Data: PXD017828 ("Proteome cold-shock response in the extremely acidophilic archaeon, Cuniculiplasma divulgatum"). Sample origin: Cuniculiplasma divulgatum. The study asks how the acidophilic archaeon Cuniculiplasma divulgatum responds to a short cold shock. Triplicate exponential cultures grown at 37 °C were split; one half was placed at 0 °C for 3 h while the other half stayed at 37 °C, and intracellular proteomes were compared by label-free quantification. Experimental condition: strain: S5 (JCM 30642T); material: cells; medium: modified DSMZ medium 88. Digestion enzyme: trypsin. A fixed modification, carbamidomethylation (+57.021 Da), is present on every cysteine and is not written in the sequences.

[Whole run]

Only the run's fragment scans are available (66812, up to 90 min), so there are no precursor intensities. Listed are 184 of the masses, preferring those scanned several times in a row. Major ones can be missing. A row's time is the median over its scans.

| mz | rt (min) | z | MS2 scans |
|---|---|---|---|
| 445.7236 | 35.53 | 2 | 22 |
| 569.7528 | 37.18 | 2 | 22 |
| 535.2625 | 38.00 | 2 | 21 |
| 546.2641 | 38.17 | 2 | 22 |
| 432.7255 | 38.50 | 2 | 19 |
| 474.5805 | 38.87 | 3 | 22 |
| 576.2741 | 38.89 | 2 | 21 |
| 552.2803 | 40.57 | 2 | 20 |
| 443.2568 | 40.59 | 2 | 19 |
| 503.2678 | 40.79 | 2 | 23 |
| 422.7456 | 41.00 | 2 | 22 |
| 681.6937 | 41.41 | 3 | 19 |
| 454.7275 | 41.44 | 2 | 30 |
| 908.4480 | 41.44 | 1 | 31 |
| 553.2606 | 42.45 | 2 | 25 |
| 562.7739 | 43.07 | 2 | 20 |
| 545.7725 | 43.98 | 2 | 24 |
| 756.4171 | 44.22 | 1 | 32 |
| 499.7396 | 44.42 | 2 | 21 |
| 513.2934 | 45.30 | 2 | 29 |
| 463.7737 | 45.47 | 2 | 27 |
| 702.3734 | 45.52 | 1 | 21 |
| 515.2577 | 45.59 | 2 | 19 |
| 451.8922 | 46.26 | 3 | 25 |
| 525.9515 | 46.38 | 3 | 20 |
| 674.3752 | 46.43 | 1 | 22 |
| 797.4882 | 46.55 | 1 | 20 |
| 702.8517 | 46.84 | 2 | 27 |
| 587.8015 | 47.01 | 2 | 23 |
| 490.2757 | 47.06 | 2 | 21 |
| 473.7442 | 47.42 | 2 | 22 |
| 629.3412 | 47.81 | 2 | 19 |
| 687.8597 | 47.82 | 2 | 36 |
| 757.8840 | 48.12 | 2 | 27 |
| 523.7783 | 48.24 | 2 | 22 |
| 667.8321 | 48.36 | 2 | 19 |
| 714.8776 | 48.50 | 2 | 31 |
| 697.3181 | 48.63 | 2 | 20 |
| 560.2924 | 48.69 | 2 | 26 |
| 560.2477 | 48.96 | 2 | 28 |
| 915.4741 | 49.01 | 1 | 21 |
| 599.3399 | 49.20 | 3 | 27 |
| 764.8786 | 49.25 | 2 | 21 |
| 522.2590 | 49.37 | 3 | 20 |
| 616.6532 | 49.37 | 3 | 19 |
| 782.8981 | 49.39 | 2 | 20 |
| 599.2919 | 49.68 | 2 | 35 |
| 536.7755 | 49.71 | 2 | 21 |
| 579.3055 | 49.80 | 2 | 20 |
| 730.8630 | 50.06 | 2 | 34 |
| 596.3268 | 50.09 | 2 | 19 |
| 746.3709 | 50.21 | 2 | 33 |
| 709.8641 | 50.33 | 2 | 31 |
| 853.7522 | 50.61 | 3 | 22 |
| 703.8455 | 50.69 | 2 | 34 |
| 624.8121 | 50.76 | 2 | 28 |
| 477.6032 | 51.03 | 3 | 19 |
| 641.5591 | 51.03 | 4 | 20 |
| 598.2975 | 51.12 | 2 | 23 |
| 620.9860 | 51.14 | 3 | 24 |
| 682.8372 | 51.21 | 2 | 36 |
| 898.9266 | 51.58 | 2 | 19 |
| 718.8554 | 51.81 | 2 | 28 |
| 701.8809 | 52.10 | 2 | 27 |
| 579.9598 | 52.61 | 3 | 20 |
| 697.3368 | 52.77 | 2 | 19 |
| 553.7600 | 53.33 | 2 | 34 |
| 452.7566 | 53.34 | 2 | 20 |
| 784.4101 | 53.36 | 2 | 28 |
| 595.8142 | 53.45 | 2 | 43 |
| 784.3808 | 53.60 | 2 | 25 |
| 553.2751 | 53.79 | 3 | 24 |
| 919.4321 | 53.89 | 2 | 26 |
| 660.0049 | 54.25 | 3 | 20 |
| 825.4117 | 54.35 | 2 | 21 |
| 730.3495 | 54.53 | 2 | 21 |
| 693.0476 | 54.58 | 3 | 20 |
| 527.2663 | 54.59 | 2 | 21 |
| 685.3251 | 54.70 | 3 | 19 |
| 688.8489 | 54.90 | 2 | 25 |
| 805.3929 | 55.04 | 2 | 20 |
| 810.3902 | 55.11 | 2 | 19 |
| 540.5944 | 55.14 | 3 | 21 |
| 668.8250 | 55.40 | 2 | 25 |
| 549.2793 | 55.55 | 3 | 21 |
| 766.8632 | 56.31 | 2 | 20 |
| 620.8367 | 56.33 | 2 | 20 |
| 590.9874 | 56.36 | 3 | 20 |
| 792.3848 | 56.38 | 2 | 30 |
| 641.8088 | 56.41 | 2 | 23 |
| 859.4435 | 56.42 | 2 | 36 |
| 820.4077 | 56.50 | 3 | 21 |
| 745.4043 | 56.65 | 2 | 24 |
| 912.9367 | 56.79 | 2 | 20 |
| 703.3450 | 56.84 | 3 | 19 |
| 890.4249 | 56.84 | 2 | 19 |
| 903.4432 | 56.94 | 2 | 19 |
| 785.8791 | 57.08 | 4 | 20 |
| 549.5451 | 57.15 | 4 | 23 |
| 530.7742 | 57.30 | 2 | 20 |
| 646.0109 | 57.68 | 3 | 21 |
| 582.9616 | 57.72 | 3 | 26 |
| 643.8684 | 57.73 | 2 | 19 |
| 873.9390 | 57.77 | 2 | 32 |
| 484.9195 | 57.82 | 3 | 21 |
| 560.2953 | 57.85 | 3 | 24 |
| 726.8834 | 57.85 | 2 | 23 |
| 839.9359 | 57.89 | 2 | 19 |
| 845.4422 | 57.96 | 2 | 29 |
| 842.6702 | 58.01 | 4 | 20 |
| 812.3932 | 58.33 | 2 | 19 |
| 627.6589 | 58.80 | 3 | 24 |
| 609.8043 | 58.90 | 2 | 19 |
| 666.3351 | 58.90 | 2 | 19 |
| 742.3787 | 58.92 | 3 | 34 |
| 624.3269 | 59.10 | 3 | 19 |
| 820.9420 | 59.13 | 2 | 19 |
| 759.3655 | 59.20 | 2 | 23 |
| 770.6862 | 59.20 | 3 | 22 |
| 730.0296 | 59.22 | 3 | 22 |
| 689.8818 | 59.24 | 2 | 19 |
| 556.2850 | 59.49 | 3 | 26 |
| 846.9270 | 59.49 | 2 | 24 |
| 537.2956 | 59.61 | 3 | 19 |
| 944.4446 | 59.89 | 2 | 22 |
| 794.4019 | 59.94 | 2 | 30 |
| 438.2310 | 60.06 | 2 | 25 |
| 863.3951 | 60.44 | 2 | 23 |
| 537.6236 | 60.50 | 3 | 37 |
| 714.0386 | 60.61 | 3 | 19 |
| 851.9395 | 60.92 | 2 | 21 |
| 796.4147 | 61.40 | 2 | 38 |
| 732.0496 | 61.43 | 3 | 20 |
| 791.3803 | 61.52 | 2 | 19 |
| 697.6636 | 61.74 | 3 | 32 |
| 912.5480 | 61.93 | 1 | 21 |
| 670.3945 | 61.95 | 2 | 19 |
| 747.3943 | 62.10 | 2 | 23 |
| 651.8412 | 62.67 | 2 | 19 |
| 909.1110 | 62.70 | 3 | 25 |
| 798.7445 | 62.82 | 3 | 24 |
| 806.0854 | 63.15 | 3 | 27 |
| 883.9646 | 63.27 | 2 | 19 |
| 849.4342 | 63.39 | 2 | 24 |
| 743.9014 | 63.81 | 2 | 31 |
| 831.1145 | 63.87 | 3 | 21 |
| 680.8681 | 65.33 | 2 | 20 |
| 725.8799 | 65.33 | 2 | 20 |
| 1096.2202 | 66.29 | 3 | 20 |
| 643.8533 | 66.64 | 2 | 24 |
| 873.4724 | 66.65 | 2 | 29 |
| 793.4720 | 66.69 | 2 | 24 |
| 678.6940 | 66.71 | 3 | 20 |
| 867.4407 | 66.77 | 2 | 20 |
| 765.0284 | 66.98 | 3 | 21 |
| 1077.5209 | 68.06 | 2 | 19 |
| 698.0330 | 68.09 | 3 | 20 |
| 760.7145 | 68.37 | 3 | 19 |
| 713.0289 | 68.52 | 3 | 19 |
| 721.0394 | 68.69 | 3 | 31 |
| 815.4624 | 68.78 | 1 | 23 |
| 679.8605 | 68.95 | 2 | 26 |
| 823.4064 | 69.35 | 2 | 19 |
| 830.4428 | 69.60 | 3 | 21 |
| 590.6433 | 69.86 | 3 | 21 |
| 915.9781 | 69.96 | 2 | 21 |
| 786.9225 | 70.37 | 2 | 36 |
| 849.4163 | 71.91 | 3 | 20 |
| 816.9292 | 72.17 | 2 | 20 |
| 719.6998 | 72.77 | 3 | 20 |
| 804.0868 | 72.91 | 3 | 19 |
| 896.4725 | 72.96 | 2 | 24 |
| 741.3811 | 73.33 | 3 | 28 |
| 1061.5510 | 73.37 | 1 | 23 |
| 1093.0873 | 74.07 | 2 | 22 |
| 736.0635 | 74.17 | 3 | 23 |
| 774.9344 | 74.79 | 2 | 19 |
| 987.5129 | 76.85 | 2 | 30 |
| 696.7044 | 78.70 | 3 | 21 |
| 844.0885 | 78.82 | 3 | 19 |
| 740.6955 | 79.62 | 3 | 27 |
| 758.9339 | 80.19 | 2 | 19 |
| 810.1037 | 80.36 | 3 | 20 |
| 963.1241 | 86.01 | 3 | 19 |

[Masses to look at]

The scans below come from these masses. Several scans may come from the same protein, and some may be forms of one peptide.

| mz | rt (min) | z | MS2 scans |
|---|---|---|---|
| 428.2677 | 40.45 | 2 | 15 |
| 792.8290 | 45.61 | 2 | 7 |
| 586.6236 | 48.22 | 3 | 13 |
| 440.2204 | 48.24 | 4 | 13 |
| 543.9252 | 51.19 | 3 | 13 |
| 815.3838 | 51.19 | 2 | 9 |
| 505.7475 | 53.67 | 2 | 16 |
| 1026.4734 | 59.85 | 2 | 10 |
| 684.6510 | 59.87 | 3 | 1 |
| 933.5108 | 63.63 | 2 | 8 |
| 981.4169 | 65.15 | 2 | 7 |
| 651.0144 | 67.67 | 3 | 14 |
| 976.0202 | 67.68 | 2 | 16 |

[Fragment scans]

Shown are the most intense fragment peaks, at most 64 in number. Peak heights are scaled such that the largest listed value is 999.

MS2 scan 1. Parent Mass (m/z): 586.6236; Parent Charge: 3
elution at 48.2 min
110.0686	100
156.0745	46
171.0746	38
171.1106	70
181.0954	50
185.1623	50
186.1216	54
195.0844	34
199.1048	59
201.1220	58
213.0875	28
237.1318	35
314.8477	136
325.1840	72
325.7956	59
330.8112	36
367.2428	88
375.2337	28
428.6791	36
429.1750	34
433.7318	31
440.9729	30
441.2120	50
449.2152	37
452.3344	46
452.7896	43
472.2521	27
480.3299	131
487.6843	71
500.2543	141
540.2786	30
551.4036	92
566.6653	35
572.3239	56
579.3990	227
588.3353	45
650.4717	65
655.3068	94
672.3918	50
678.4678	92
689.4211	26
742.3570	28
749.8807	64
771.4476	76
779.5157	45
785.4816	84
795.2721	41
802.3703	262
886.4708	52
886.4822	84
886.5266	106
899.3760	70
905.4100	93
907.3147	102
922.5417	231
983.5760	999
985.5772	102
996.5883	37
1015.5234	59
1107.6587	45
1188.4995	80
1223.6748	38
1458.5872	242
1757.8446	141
Peptide call: VCPTHMDDLAETLKK
Estimated confidence: 60%
Other candidates: nothing close
Source protein: dTDP-glucose 4,6-dehydratase/4-epimerase (CSP5_0704, A0A1N5TW72), if the peptide is right
Marked peaks: immonium H (110.0686), y13^3 (500.2543), y6-17 (672.3918), y6 (689.4211), y13^2 (749.8807), y7-17 (785.4816), y9-17 (1015.5234), precursor (1757.8446)

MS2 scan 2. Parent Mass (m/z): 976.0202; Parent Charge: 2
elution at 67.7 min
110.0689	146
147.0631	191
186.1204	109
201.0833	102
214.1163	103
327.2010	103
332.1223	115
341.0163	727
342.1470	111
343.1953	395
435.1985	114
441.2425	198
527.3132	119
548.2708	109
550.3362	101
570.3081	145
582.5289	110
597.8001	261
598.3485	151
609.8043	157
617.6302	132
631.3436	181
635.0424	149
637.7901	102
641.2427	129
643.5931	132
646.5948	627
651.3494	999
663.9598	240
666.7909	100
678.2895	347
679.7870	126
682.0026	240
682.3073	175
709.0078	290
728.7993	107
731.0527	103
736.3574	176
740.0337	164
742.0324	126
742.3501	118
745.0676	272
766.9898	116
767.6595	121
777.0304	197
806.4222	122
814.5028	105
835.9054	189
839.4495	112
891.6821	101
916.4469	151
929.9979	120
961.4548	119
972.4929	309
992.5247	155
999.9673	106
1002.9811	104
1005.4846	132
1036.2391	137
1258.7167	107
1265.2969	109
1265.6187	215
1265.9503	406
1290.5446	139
Peptide call: NVINPADENAVEQALLIK
Estimated confidence: 60%
Other candidates: nothing close
Source protein: Electron transfer flavoprotein subunit beta (CSP5_1655, A0A1N5W461), if the peptide is right
Marked peaks: a2 (186.1204), b2 (214.1163), b3 (327.2010), b4 (441.2425), y7 (814.5028)

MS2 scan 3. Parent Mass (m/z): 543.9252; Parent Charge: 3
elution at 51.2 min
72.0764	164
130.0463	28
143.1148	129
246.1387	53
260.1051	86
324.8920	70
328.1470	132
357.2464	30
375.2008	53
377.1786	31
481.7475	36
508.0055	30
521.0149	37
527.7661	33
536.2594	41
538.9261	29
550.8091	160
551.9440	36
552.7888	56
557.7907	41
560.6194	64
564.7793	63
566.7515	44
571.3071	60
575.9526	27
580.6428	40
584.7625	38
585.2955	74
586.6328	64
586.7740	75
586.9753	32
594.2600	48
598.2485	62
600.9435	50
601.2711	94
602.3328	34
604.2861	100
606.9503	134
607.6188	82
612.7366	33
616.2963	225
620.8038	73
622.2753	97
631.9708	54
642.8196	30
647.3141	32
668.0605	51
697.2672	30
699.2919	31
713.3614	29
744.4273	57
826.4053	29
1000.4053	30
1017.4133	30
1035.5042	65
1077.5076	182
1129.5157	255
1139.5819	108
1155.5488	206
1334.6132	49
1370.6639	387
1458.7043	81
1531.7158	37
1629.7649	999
Peptide call: VCPTHMDDLAETLK
Estimated confidence: 60%
Other candidates: nothing close
Source protein: dTDP-glucose 4,6-dehydratase/4-epimerase (CSP5_0704, A0A1N5TW72), if the peptide is right
Marked peaks: b2 (260.1051), y10^2 (586.7740), y9 (1035.5042), y10-17 (1155.5488), y12 (1370.6639), precursor (1629.7649)

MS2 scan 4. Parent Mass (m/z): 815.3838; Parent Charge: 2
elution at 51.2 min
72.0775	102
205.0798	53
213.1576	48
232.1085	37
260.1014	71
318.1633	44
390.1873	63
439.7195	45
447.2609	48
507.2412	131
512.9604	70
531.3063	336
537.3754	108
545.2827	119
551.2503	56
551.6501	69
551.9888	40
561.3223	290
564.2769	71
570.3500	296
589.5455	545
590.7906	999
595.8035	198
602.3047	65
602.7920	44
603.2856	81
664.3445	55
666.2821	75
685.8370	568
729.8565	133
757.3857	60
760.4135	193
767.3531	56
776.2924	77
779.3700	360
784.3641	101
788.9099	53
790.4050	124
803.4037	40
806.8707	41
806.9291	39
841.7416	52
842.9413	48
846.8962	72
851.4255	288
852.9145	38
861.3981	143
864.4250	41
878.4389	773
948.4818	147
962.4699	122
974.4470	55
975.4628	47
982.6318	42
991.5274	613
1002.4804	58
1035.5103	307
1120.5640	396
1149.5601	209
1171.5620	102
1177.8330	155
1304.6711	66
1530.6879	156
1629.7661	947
Peptide call: VCPTHMDDLAETLK
Estimated confidence: 90%
Other candidates: nothing close
Source protein: dTDP-glucose 4,6-dehydratase/4-epimerase (CSP5_0704, A0A1N5TW72)
Marked peaks: a2 (232.1085), b2 (260.1014), y5 (561.3223), y12^2 (685.8370), precursor-17^2 (806.8707), y9 (1035.5103), y13 (1530.6879), precursor (1629.7661)

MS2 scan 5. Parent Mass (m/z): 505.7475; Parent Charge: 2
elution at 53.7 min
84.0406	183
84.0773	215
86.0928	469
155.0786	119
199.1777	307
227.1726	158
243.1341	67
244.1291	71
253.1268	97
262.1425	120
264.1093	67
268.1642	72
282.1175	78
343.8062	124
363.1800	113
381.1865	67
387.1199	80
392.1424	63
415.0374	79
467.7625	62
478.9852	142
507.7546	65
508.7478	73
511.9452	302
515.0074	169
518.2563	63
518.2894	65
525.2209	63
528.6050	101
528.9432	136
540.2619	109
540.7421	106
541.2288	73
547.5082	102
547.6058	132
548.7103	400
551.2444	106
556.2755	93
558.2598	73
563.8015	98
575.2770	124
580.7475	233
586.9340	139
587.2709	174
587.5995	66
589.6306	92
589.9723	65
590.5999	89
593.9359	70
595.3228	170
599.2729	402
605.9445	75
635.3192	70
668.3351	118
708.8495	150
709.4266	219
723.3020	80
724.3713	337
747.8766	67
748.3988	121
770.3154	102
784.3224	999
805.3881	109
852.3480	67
Peptide call: LIFEDMDK
Estimated confidence: 85%
Other candidates: nothing close
Source protein: Electron transfer flavoprotein subunit beta (CPM_1873, A0A1N5WPW0)
Marked peaks: a2 (199.1777), b2 (227.1726), y2-18 (244.1291), y2 (262.1425), y6 (784.3224)

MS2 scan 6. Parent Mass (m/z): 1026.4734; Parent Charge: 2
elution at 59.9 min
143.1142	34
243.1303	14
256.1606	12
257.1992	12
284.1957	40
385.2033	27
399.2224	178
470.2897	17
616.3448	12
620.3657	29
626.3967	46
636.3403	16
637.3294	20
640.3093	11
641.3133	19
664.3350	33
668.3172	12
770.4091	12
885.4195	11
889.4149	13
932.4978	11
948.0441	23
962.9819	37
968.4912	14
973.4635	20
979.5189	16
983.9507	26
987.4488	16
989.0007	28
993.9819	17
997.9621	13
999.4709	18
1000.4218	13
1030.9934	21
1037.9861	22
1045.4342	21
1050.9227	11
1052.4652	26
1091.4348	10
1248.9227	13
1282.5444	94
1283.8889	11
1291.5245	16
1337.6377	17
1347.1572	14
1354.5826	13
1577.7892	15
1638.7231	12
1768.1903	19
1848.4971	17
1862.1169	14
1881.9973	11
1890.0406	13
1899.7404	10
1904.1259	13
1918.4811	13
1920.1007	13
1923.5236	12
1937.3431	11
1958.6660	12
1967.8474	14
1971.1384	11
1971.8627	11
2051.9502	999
Peptide call: SINVGDIAPDFEGTTDSGEK
Estimated confidence: 60%
Other candidates: nothing close
Source protein: thioredoxin-dependent peroxiredoxin (CSP5_1421, A0A1N5VLK1), if the peptide is right
Marked peaks: b8 (770.4091), y10-18 (1052.4652), y12 (1282.5444), y16 (1638.7231), precursor (2051.9502)

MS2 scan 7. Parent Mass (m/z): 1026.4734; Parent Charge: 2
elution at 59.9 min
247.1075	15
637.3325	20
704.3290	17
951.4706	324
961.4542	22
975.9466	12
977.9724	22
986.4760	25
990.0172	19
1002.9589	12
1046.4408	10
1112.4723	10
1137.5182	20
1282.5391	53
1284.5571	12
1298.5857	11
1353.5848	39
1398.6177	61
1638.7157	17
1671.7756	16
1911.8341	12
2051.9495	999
Peptide call: SINVGDIAPDFEGTTDSGEK
Estimated confidence: 60%
Other candidates: nothing close
Source protein: thioredoxin-dependent peroxiredoxin (CSP5_1421, A0A1N5VLK1), if the peptide is right
Marked peaks: y12 (1282.5391), b13-17 (1298.5857), y13 (1353.5848), y16 (1638.7157), precursor (2051.9495)

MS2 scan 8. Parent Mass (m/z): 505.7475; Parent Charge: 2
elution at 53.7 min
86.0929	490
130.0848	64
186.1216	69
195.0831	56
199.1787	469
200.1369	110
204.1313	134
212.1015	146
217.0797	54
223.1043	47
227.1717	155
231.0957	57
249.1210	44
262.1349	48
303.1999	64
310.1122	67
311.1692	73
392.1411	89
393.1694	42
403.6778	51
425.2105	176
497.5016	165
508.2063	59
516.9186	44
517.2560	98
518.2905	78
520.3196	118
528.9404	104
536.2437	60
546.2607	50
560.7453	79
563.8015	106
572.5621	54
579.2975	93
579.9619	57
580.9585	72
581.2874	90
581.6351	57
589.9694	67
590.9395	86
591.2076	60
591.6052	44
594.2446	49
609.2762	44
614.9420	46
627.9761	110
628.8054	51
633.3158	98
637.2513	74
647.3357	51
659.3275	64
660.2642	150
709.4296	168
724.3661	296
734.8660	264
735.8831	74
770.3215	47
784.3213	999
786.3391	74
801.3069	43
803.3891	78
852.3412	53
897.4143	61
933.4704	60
Same precursor as scan 5 and at about the same time. Shared peaks include that scan's b2, y2 and y6.
Peptide call: LIFEDMDK
Estimated confidence: 99%
Other candidates: nothing close
Source protein: Electron transfer flavoprotein subunit beta (CPM_1873, A0A1N5WPW0)
Marked peaks: y1-17 (130.0848), a2 (199.1787), b2 (227.1717), y2 (262.1349), y4 (508.2063), y5 (637.2513), y6 (784.3213), y7 (897.4143)

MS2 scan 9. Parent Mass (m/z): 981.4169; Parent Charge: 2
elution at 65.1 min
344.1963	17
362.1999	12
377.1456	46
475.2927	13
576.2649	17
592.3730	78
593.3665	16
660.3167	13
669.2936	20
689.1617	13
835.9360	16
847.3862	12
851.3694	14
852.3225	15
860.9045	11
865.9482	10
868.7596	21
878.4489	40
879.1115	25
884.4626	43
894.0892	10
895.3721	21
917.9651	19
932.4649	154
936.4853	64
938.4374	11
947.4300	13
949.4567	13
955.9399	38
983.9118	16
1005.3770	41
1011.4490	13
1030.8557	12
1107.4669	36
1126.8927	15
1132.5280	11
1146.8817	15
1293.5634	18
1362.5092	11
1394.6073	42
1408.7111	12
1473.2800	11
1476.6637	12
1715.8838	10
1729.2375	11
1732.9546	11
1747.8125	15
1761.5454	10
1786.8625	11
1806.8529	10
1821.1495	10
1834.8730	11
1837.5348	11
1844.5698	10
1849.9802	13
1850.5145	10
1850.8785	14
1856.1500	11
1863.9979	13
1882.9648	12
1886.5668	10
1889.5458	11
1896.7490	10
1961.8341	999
Peptide call: GYEAFTWMEGDVGDQEK
Estimated confidence: 90%
Other candidates: nothing close
Source protein: dTDP-glucose 4,6-dehydratase/4-epimerase (CSP5_0704, A0A1N5TW72)
Marked peaks: y5 (576.2649), b6 (669.2936), y8 (847.3862), y10 (1107.4669), y11 (1293.5634), y12 (1394.6073), precursor (1961.8341)

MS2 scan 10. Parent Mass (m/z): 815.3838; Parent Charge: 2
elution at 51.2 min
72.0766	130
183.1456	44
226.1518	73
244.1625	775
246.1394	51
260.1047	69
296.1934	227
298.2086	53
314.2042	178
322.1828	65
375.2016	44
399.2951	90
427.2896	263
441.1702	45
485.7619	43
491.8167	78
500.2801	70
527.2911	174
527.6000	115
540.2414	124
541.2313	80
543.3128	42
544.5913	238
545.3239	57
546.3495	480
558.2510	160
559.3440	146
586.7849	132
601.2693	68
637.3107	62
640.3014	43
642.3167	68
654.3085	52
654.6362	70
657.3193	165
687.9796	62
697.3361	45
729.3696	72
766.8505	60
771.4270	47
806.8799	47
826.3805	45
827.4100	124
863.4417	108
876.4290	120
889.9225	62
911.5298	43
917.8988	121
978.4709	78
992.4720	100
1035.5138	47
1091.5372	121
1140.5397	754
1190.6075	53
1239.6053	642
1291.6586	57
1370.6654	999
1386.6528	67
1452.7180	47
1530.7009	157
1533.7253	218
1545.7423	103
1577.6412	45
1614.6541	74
Same precursor as scan 4 and at about the same time. Recurring here: scan 4's b2, y9 and y13.
Peptide call: VCPTHMDDLAETLK
Estimated confidence: 90%
Other candidates: nothing close
Source protein: dTDP-glucose 4,6-dehydratase/4-epimerase (CSP5_0704, A0A1N5TW72)
Marked peaks: b2 (260.1047), y5-18 (543.3128), y10^2 (586.7849), y11^2 (637.3107), y7-18 (771.4270), precursor-17^2 (806.8799), y9 (1035.5138), y12 (1370.6654), y13 (1530.7009)

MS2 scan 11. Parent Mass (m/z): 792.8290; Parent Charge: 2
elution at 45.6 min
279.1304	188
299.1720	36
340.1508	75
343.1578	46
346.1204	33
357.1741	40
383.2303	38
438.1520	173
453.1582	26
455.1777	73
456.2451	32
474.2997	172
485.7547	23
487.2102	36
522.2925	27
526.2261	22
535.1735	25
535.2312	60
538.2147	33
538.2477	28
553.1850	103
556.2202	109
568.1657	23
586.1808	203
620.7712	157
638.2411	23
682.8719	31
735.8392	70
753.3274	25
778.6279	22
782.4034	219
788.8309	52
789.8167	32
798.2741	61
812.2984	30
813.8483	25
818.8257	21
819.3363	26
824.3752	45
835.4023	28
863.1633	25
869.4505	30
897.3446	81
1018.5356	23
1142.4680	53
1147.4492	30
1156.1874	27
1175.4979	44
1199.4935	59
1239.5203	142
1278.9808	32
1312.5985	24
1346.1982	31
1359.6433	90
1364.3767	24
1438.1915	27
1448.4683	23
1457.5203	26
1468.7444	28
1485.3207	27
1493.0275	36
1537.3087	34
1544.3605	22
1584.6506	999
Peptide call: DETPGCTAEACAFR
Estimated confidence: 90%
Other candidates: nothing close
Source protein: thioredoxin-dependent peroxiredoxin (CSP5_1421, A0A1N5VLK1)
Marked peaks: b3 (346.1204), y6 (753.3274), y7 (824.3752), y10 (1142.4680), y11 (1239.5203)

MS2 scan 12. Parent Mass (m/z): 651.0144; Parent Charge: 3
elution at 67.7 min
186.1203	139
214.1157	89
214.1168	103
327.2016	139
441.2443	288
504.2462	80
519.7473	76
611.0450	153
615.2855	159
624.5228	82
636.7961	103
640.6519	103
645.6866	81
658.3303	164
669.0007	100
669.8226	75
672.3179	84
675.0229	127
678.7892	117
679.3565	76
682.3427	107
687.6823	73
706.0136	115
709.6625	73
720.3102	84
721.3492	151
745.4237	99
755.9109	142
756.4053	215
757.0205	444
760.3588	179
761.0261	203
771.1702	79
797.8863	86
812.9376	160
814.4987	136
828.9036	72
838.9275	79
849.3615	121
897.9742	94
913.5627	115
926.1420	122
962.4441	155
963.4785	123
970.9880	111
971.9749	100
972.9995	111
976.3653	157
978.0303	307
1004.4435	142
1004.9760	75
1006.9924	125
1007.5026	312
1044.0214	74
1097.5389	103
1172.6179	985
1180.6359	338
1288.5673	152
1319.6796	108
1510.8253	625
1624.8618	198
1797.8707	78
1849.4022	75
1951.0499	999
Peptide call: NVINPADENAVEQALLIK
Estimated confidence: 90%
Other candidates: nothing close
Source protein: Electron transfer flavoprotein subunit beta (CSP5_1655, A0A1N5W461)
Marked peaks: a2 (186.1203), b2 (214.1168), b3 (327.2016), b4 (441.2443), y14^2 (755.9109), y15^2 (812.9376), y7 (814.4987), y8 (913.5627), y14 (1510.8253), y15 (1624.8618), precursor (1951.0499)

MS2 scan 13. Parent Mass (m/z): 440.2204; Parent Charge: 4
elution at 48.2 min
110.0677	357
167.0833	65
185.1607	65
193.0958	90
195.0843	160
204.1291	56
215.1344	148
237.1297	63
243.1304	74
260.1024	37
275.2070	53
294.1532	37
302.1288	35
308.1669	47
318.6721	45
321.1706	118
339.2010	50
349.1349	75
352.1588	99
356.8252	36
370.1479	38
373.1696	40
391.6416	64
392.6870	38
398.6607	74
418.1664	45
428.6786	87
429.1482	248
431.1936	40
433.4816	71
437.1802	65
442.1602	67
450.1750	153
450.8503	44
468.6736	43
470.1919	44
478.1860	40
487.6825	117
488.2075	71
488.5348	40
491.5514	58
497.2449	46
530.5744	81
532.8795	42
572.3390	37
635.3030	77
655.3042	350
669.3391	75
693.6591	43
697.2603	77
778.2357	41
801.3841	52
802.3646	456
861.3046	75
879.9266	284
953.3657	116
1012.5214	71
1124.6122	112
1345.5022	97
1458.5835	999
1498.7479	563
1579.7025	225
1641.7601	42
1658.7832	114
Against scan 10, the neutral mass is about 128.10 Da heavier. Shared peaks include that scan's b2. Shifted by that mass: scan 10's y12 to 1498.7479 (y13 here), y13 to 1658.7832 (y14 here).
Peptide call: VCPTHMDDLAETLKK
Estimated confidence: 60%
Other candidates: nothing close
Source protein: dTDP-glucose 4,6-dehydratase/4-epimerase (CSP5_0704, A0A1N5TW72), if the peptide is right
Marked peaks: b2 (260.1024), y2 (275.2070), y13 (1498.7479), y14-17 (1641.7601), y14 (1658.7832)

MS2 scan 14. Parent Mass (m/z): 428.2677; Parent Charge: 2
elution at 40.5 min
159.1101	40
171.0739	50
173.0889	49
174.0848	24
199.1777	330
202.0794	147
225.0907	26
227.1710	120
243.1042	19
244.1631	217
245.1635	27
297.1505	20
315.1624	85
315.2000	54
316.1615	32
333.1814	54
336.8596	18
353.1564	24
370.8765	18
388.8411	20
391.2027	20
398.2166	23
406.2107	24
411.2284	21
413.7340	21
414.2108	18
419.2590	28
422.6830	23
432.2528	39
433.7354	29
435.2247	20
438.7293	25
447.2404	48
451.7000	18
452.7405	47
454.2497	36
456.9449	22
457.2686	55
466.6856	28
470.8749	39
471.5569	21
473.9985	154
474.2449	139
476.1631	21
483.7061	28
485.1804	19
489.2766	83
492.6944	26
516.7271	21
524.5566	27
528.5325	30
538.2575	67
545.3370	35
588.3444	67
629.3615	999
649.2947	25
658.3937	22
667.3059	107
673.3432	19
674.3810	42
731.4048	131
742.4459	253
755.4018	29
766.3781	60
Peptide call: IISNLAPK
Estimated confidence: 75%
Other candidates: nothing close
Source protein: Electron transfer flavoprotein subunit beta (CPM_1873, A0A1N5WPW0), if the peptide is right
Marked peaks: internal SN-28 (174.0848), a2 (199.1777), internal SN (202.0794), b2 (227.1710), y2 (244.1631), internal ISN-18 (297.1505), internal ISN (315.1624), y3 (315.2000), b4-17 (411.2284), precursor-18^2 (419.2590), y6 (629.3615), y7 (742.4459)

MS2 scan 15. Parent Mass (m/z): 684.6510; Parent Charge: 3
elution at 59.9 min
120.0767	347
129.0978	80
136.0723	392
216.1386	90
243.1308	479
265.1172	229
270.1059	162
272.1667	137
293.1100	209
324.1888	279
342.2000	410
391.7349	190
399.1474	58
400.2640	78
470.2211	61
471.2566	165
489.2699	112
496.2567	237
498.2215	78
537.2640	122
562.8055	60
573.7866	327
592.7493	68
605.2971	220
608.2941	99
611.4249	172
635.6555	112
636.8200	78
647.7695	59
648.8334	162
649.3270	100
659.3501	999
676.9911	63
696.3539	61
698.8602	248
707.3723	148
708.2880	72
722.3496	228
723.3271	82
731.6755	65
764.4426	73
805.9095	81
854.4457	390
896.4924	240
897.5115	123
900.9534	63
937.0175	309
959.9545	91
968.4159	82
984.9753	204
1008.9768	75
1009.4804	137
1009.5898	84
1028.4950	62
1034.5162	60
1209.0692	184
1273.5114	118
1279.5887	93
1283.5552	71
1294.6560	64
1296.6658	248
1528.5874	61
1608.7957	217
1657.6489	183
Peptide call: SINVGDIAPDFEGTTDSGEK
Estimated confidence: 60%
Other candidates: nothing close
Source protein: thioredoxin-dependent peroxiredoxin (CSP5_1421, A0A1N5VLK1), if the peptide is right
Marked peaks: b5 (471.2566)

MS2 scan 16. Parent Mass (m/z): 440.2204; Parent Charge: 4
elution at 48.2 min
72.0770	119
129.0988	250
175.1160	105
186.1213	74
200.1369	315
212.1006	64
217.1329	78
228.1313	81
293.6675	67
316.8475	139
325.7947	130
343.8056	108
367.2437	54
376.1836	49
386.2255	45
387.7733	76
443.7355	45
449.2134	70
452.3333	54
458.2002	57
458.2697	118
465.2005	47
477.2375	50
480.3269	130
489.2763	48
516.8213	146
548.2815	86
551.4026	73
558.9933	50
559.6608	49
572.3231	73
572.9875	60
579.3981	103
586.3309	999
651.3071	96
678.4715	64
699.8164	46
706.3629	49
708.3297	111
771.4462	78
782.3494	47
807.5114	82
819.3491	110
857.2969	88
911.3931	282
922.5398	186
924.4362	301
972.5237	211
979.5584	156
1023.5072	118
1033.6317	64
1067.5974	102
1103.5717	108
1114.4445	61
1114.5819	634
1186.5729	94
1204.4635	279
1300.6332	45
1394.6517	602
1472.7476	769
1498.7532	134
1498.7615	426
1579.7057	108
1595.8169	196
Peptide call: VCPTHMDDLAETLKK
Estimated confidence: 60%
Other candidates: nothing close
Source protein: dTDP-glucose 4,6-dehydratase/4-epimerase (CSP5_0704, A0A1N5TW72), if the peptide is right
Marked peaks: b4 (458.2002), y11 (1300.6332), y13 (1498.7532)

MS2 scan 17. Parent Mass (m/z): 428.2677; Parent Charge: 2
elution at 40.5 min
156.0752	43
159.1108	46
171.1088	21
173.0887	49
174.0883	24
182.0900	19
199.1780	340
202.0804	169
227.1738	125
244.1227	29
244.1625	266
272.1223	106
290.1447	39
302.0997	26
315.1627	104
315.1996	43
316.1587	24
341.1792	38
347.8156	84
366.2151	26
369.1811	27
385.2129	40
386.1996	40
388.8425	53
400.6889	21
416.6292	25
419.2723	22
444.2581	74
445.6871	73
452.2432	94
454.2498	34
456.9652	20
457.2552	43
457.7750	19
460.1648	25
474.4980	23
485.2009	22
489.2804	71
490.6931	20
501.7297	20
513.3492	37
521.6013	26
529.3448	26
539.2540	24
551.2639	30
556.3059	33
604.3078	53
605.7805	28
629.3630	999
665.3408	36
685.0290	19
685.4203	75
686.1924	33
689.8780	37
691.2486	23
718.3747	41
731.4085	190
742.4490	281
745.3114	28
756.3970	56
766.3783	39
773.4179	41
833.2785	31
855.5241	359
Peptide call: IISNLAPK
Estimated confidence: 80%
Other candidates: nothing close
Source protein: Electron transfer flavoprotein subunit beta (CPM_1873, A0A1N5WPW0), if the peptide is right
Marked peaks: a2 (199.1780), internal SN (202.0804), b2 (227.1738), y2 (244.1625), internal ISN (315.1627), y3 (315.1996), internal SNLA (386.1996), y6 (629.3630), y7 (742.4490), precursor (855.5241)

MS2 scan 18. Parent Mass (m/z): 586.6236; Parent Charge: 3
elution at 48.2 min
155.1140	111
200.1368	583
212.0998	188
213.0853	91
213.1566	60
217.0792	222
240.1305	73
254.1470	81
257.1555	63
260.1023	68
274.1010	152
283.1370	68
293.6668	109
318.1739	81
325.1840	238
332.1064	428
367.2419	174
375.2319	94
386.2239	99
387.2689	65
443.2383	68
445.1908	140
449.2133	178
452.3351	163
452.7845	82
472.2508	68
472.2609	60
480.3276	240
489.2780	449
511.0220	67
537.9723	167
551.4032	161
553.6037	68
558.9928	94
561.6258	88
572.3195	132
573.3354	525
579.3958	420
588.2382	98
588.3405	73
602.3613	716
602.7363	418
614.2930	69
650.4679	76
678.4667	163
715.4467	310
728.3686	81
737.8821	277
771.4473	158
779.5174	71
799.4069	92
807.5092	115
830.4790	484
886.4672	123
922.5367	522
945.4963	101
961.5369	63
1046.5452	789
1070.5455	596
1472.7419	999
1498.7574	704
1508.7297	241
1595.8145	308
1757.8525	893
Peptide call: VCPTHMDDLAETLKK
Estimated confidence: 40%
Other candidates: nothing close
Source protein: dTDP-glucose 4,6-dehydratase/4-epimerase (CSP5_0704, A0A1N5TW72), if the peptide is right
Marked peaks: b2 (260.1023), y14^3 (553.6037), y13 (1498.7574), precursor (1757.8525)

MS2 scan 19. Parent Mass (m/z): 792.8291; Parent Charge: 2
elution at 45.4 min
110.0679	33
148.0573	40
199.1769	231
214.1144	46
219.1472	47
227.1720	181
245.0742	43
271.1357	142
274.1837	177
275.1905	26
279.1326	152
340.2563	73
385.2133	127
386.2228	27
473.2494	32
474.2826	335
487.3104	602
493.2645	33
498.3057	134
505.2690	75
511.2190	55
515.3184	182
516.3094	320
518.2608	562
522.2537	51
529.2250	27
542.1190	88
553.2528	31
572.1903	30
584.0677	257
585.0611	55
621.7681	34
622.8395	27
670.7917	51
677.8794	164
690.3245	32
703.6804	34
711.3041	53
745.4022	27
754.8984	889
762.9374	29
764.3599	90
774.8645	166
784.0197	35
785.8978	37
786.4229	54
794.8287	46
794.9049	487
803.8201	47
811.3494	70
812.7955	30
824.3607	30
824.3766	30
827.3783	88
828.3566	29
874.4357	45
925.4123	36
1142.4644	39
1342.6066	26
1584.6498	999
Peptide call: DETPGCTAEACAFR
Estimated confidence: 90%
Other candidates: nothing close
Source protein: thioredoxin-dependent peroxiredoxin (CSP5_1421, A0A1N5VLK1)
Marked peaks: b2 (245.0742), y4 (553.2528), y12^2 (670.7917), y7 (824.3766), y8 (925.4123), y10 (1142.4644)

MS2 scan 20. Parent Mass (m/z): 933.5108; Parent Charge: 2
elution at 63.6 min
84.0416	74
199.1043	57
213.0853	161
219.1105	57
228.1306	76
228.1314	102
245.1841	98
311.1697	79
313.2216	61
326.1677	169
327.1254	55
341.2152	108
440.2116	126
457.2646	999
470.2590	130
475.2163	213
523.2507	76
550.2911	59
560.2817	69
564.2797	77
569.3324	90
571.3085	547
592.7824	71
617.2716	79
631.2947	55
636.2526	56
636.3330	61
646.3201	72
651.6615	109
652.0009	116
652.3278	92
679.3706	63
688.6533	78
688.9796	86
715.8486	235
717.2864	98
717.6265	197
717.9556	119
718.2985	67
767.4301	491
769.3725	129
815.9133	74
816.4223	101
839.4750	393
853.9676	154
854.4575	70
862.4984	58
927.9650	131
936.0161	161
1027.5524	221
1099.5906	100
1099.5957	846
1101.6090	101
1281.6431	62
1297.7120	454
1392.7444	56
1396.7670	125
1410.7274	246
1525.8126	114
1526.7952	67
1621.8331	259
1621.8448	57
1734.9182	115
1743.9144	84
Peptide call: unknown

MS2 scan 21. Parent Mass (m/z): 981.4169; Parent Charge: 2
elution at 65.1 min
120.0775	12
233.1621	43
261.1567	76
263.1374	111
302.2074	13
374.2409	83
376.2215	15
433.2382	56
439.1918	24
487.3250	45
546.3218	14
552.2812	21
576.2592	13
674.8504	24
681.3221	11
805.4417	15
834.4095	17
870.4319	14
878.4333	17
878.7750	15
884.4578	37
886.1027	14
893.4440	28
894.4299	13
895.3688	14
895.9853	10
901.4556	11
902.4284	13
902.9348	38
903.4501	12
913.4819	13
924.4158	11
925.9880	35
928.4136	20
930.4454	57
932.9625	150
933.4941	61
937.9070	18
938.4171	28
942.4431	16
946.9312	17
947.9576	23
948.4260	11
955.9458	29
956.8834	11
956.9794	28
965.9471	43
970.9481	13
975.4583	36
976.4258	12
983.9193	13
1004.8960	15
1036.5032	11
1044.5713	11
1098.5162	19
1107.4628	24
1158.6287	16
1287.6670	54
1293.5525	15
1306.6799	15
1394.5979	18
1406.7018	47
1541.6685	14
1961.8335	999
The same precursor as scan 9 and at about the same time. The peaks in common include that scan's y5, y10, y11 and y12.
Peptide call: GYEAFTWMEGDVGDQEK
Estimated confidence: 90%
Other candidates: nothing close
Source protein: dTDP-glucose 4,6-dehydratase/4-epimerase (CSP5_0704, A0A1N5TW72)
Marked peaks: y5 (576.2592), y9 (976.4258), y10 (1107.4628), y11 (1293.5525), y12 (1394.5979), y13 (1541.6685), precursor (1961.8335)

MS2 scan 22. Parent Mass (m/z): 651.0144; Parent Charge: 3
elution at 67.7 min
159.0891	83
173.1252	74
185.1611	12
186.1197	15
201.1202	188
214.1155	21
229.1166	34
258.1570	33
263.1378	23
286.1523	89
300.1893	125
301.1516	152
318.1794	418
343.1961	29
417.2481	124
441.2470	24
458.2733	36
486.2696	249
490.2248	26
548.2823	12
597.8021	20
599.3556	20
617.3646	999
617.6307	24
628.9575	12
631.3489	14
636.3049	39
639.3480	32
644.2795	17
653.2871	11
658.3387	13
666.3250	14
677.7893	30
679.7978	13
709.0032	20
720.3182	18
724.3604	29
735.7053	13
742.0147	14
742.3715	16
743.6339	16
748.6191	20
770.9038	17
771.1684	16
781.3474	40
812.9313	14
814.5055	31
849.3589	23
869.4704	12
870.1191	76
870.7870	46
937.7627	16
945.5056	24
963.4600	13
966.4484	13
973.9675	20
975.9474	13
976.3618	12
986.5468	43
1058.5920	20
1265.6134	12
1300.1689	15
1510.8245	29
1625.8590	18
Same precursor as scan 12 and at about the same time. Shared peaks include that scan's b2, b4, y7, y14 and y15^2.
Peptide call: NVINPADENAVEQALLIK
Estimated confidence: 90%
Other candidates: nothing close
Source protein: Electron transfer flavoprotein subunit beta (CSP5_1655, A0A1N5W461)
Marked peaks: b2 (214.1155), b4 (441.2470), b7 (724.3604), y15^2 (812.9313), y7 (814.5055), y16^2 (869.4704), y14 (1510.8245)

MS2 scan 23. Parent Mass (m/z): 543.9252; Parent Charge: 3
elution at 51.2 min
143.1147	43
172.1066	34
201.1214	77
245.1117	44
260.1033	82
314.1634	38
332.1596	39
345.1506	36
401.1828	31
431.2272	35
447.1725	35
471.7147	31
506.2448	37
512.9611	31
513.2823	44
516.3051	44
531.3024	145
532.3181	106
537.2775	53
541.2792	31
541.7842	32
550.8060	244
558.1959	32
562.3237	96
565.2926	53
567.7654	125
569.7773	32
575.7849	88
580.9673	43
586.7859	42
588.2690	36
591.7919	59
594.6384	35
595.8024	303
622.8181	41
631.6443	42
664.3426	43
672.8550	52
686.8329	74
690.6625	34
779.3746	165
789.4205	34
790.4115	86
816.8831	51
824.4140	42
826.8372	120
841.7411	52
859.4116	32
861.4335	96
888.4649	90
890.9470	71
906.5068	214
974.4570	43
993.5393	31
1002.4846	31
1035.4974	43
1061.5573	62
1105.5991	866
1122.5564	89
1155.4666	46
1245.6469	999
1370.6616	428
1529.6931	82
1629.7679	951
The same neutral mass as scan 10, in a different charge state and at about the same time. Shared peaks include that scan's b2, y9, y10^2 and y12.
Peptide call: VCPTHMDDLAETLK
Estimated confidence: 90%
Other candidates: nothing close
Source protein: dTDP-glucose 4,6-dehydratase/4-epimerase (CSP5_0704, A0A1N5TW72)
Marked peaks: b2 (260.1033), y10^2 (586.7859), y7 (789.4205), y9 (1035.4974), y12 (1370.6616)

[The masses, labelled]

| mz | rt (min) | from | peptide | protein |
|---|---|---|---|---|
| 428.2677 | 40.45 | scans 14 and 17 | IISNLAPK (uncertain) | Electron transfer flavoprotein subunit beta (A0A1N5WPW0), if the peptide is right |
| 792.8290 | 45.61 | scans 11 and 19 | DETPGCTAEACAFR | thioredoxin-dependent peroxiredoxin (A0A1N5VLK1) |
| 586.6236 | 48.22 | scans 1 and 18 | VCPTHMDDLAETLKK (uncertain) | dTDP-glucose 4,6-dehydratase/4-epimerase (A0A1N5TW72), if the peptide is right |
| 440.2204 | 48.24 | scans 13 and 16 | VCPTHMDDLAETLKK (uncertain) | dTDP-glucose 4,6-dehydratase/4-epimerase (A0A1N5TW72), if the peptide is right |
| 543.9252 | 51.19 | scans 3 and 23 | VCPTHMDDLAETLK | dTDP-glucose 4,6-dehydratase/4-epimerase (A0A1N5TW72) |
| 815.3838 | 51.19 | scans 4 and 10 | VCPTHMDDLAETLK | dTDP-glucose 4,6-dehydratase/4-epimerase (A0A1N5TW72) |
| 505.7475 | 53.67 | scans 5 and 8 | LIFEDMDK | Electron transfer flavoprotein subunit beta (A0A1N5WPW0) |
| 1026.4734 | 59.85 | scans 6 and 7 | SINVGDIAPDFEGTTDSGEK (uncertain) | thioredoxin-dependent peroxiredoxin (A0A1N5VLK1), if the peptide is right |
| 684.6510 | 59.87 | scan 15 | SINVGDIAPDFEGTTDSGEK (uncertain) | thioredoxin-dependent peroxiredoxin (A0A1N5VLK1), if the peptide is right |
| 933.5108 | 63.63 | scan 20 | no label | - |
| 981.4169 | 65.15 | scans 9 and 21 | GYEAFTWMEGDVGDQEK | dTDP-glucose 4,6-dehydratase/4-epimerase (A0A1N5TW72) |
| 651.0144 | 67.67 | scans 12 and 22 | NVINPADENAVEQALLIK | Electron transfer flavoprotein subunit beta (A0A1N5W461) |
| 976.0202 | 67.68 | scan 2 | NVINPADENAVEQALLIK (uncertain) | Electron transfer flavoprotein subunit beta (A0A1N5W461), if the peptide is right |

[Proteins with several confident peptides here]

- Scans 4, 9, 10, 21 and 23: 2 peptides of dTDP-glucose 4,6-dehydratase/4-epimerase (CSP5_0704, A0A1N5TW72). These scans cover residues 37-53 and 171-184 of its 279 residues. Scans 1, 3, 13, 16 and 18 may belong here too.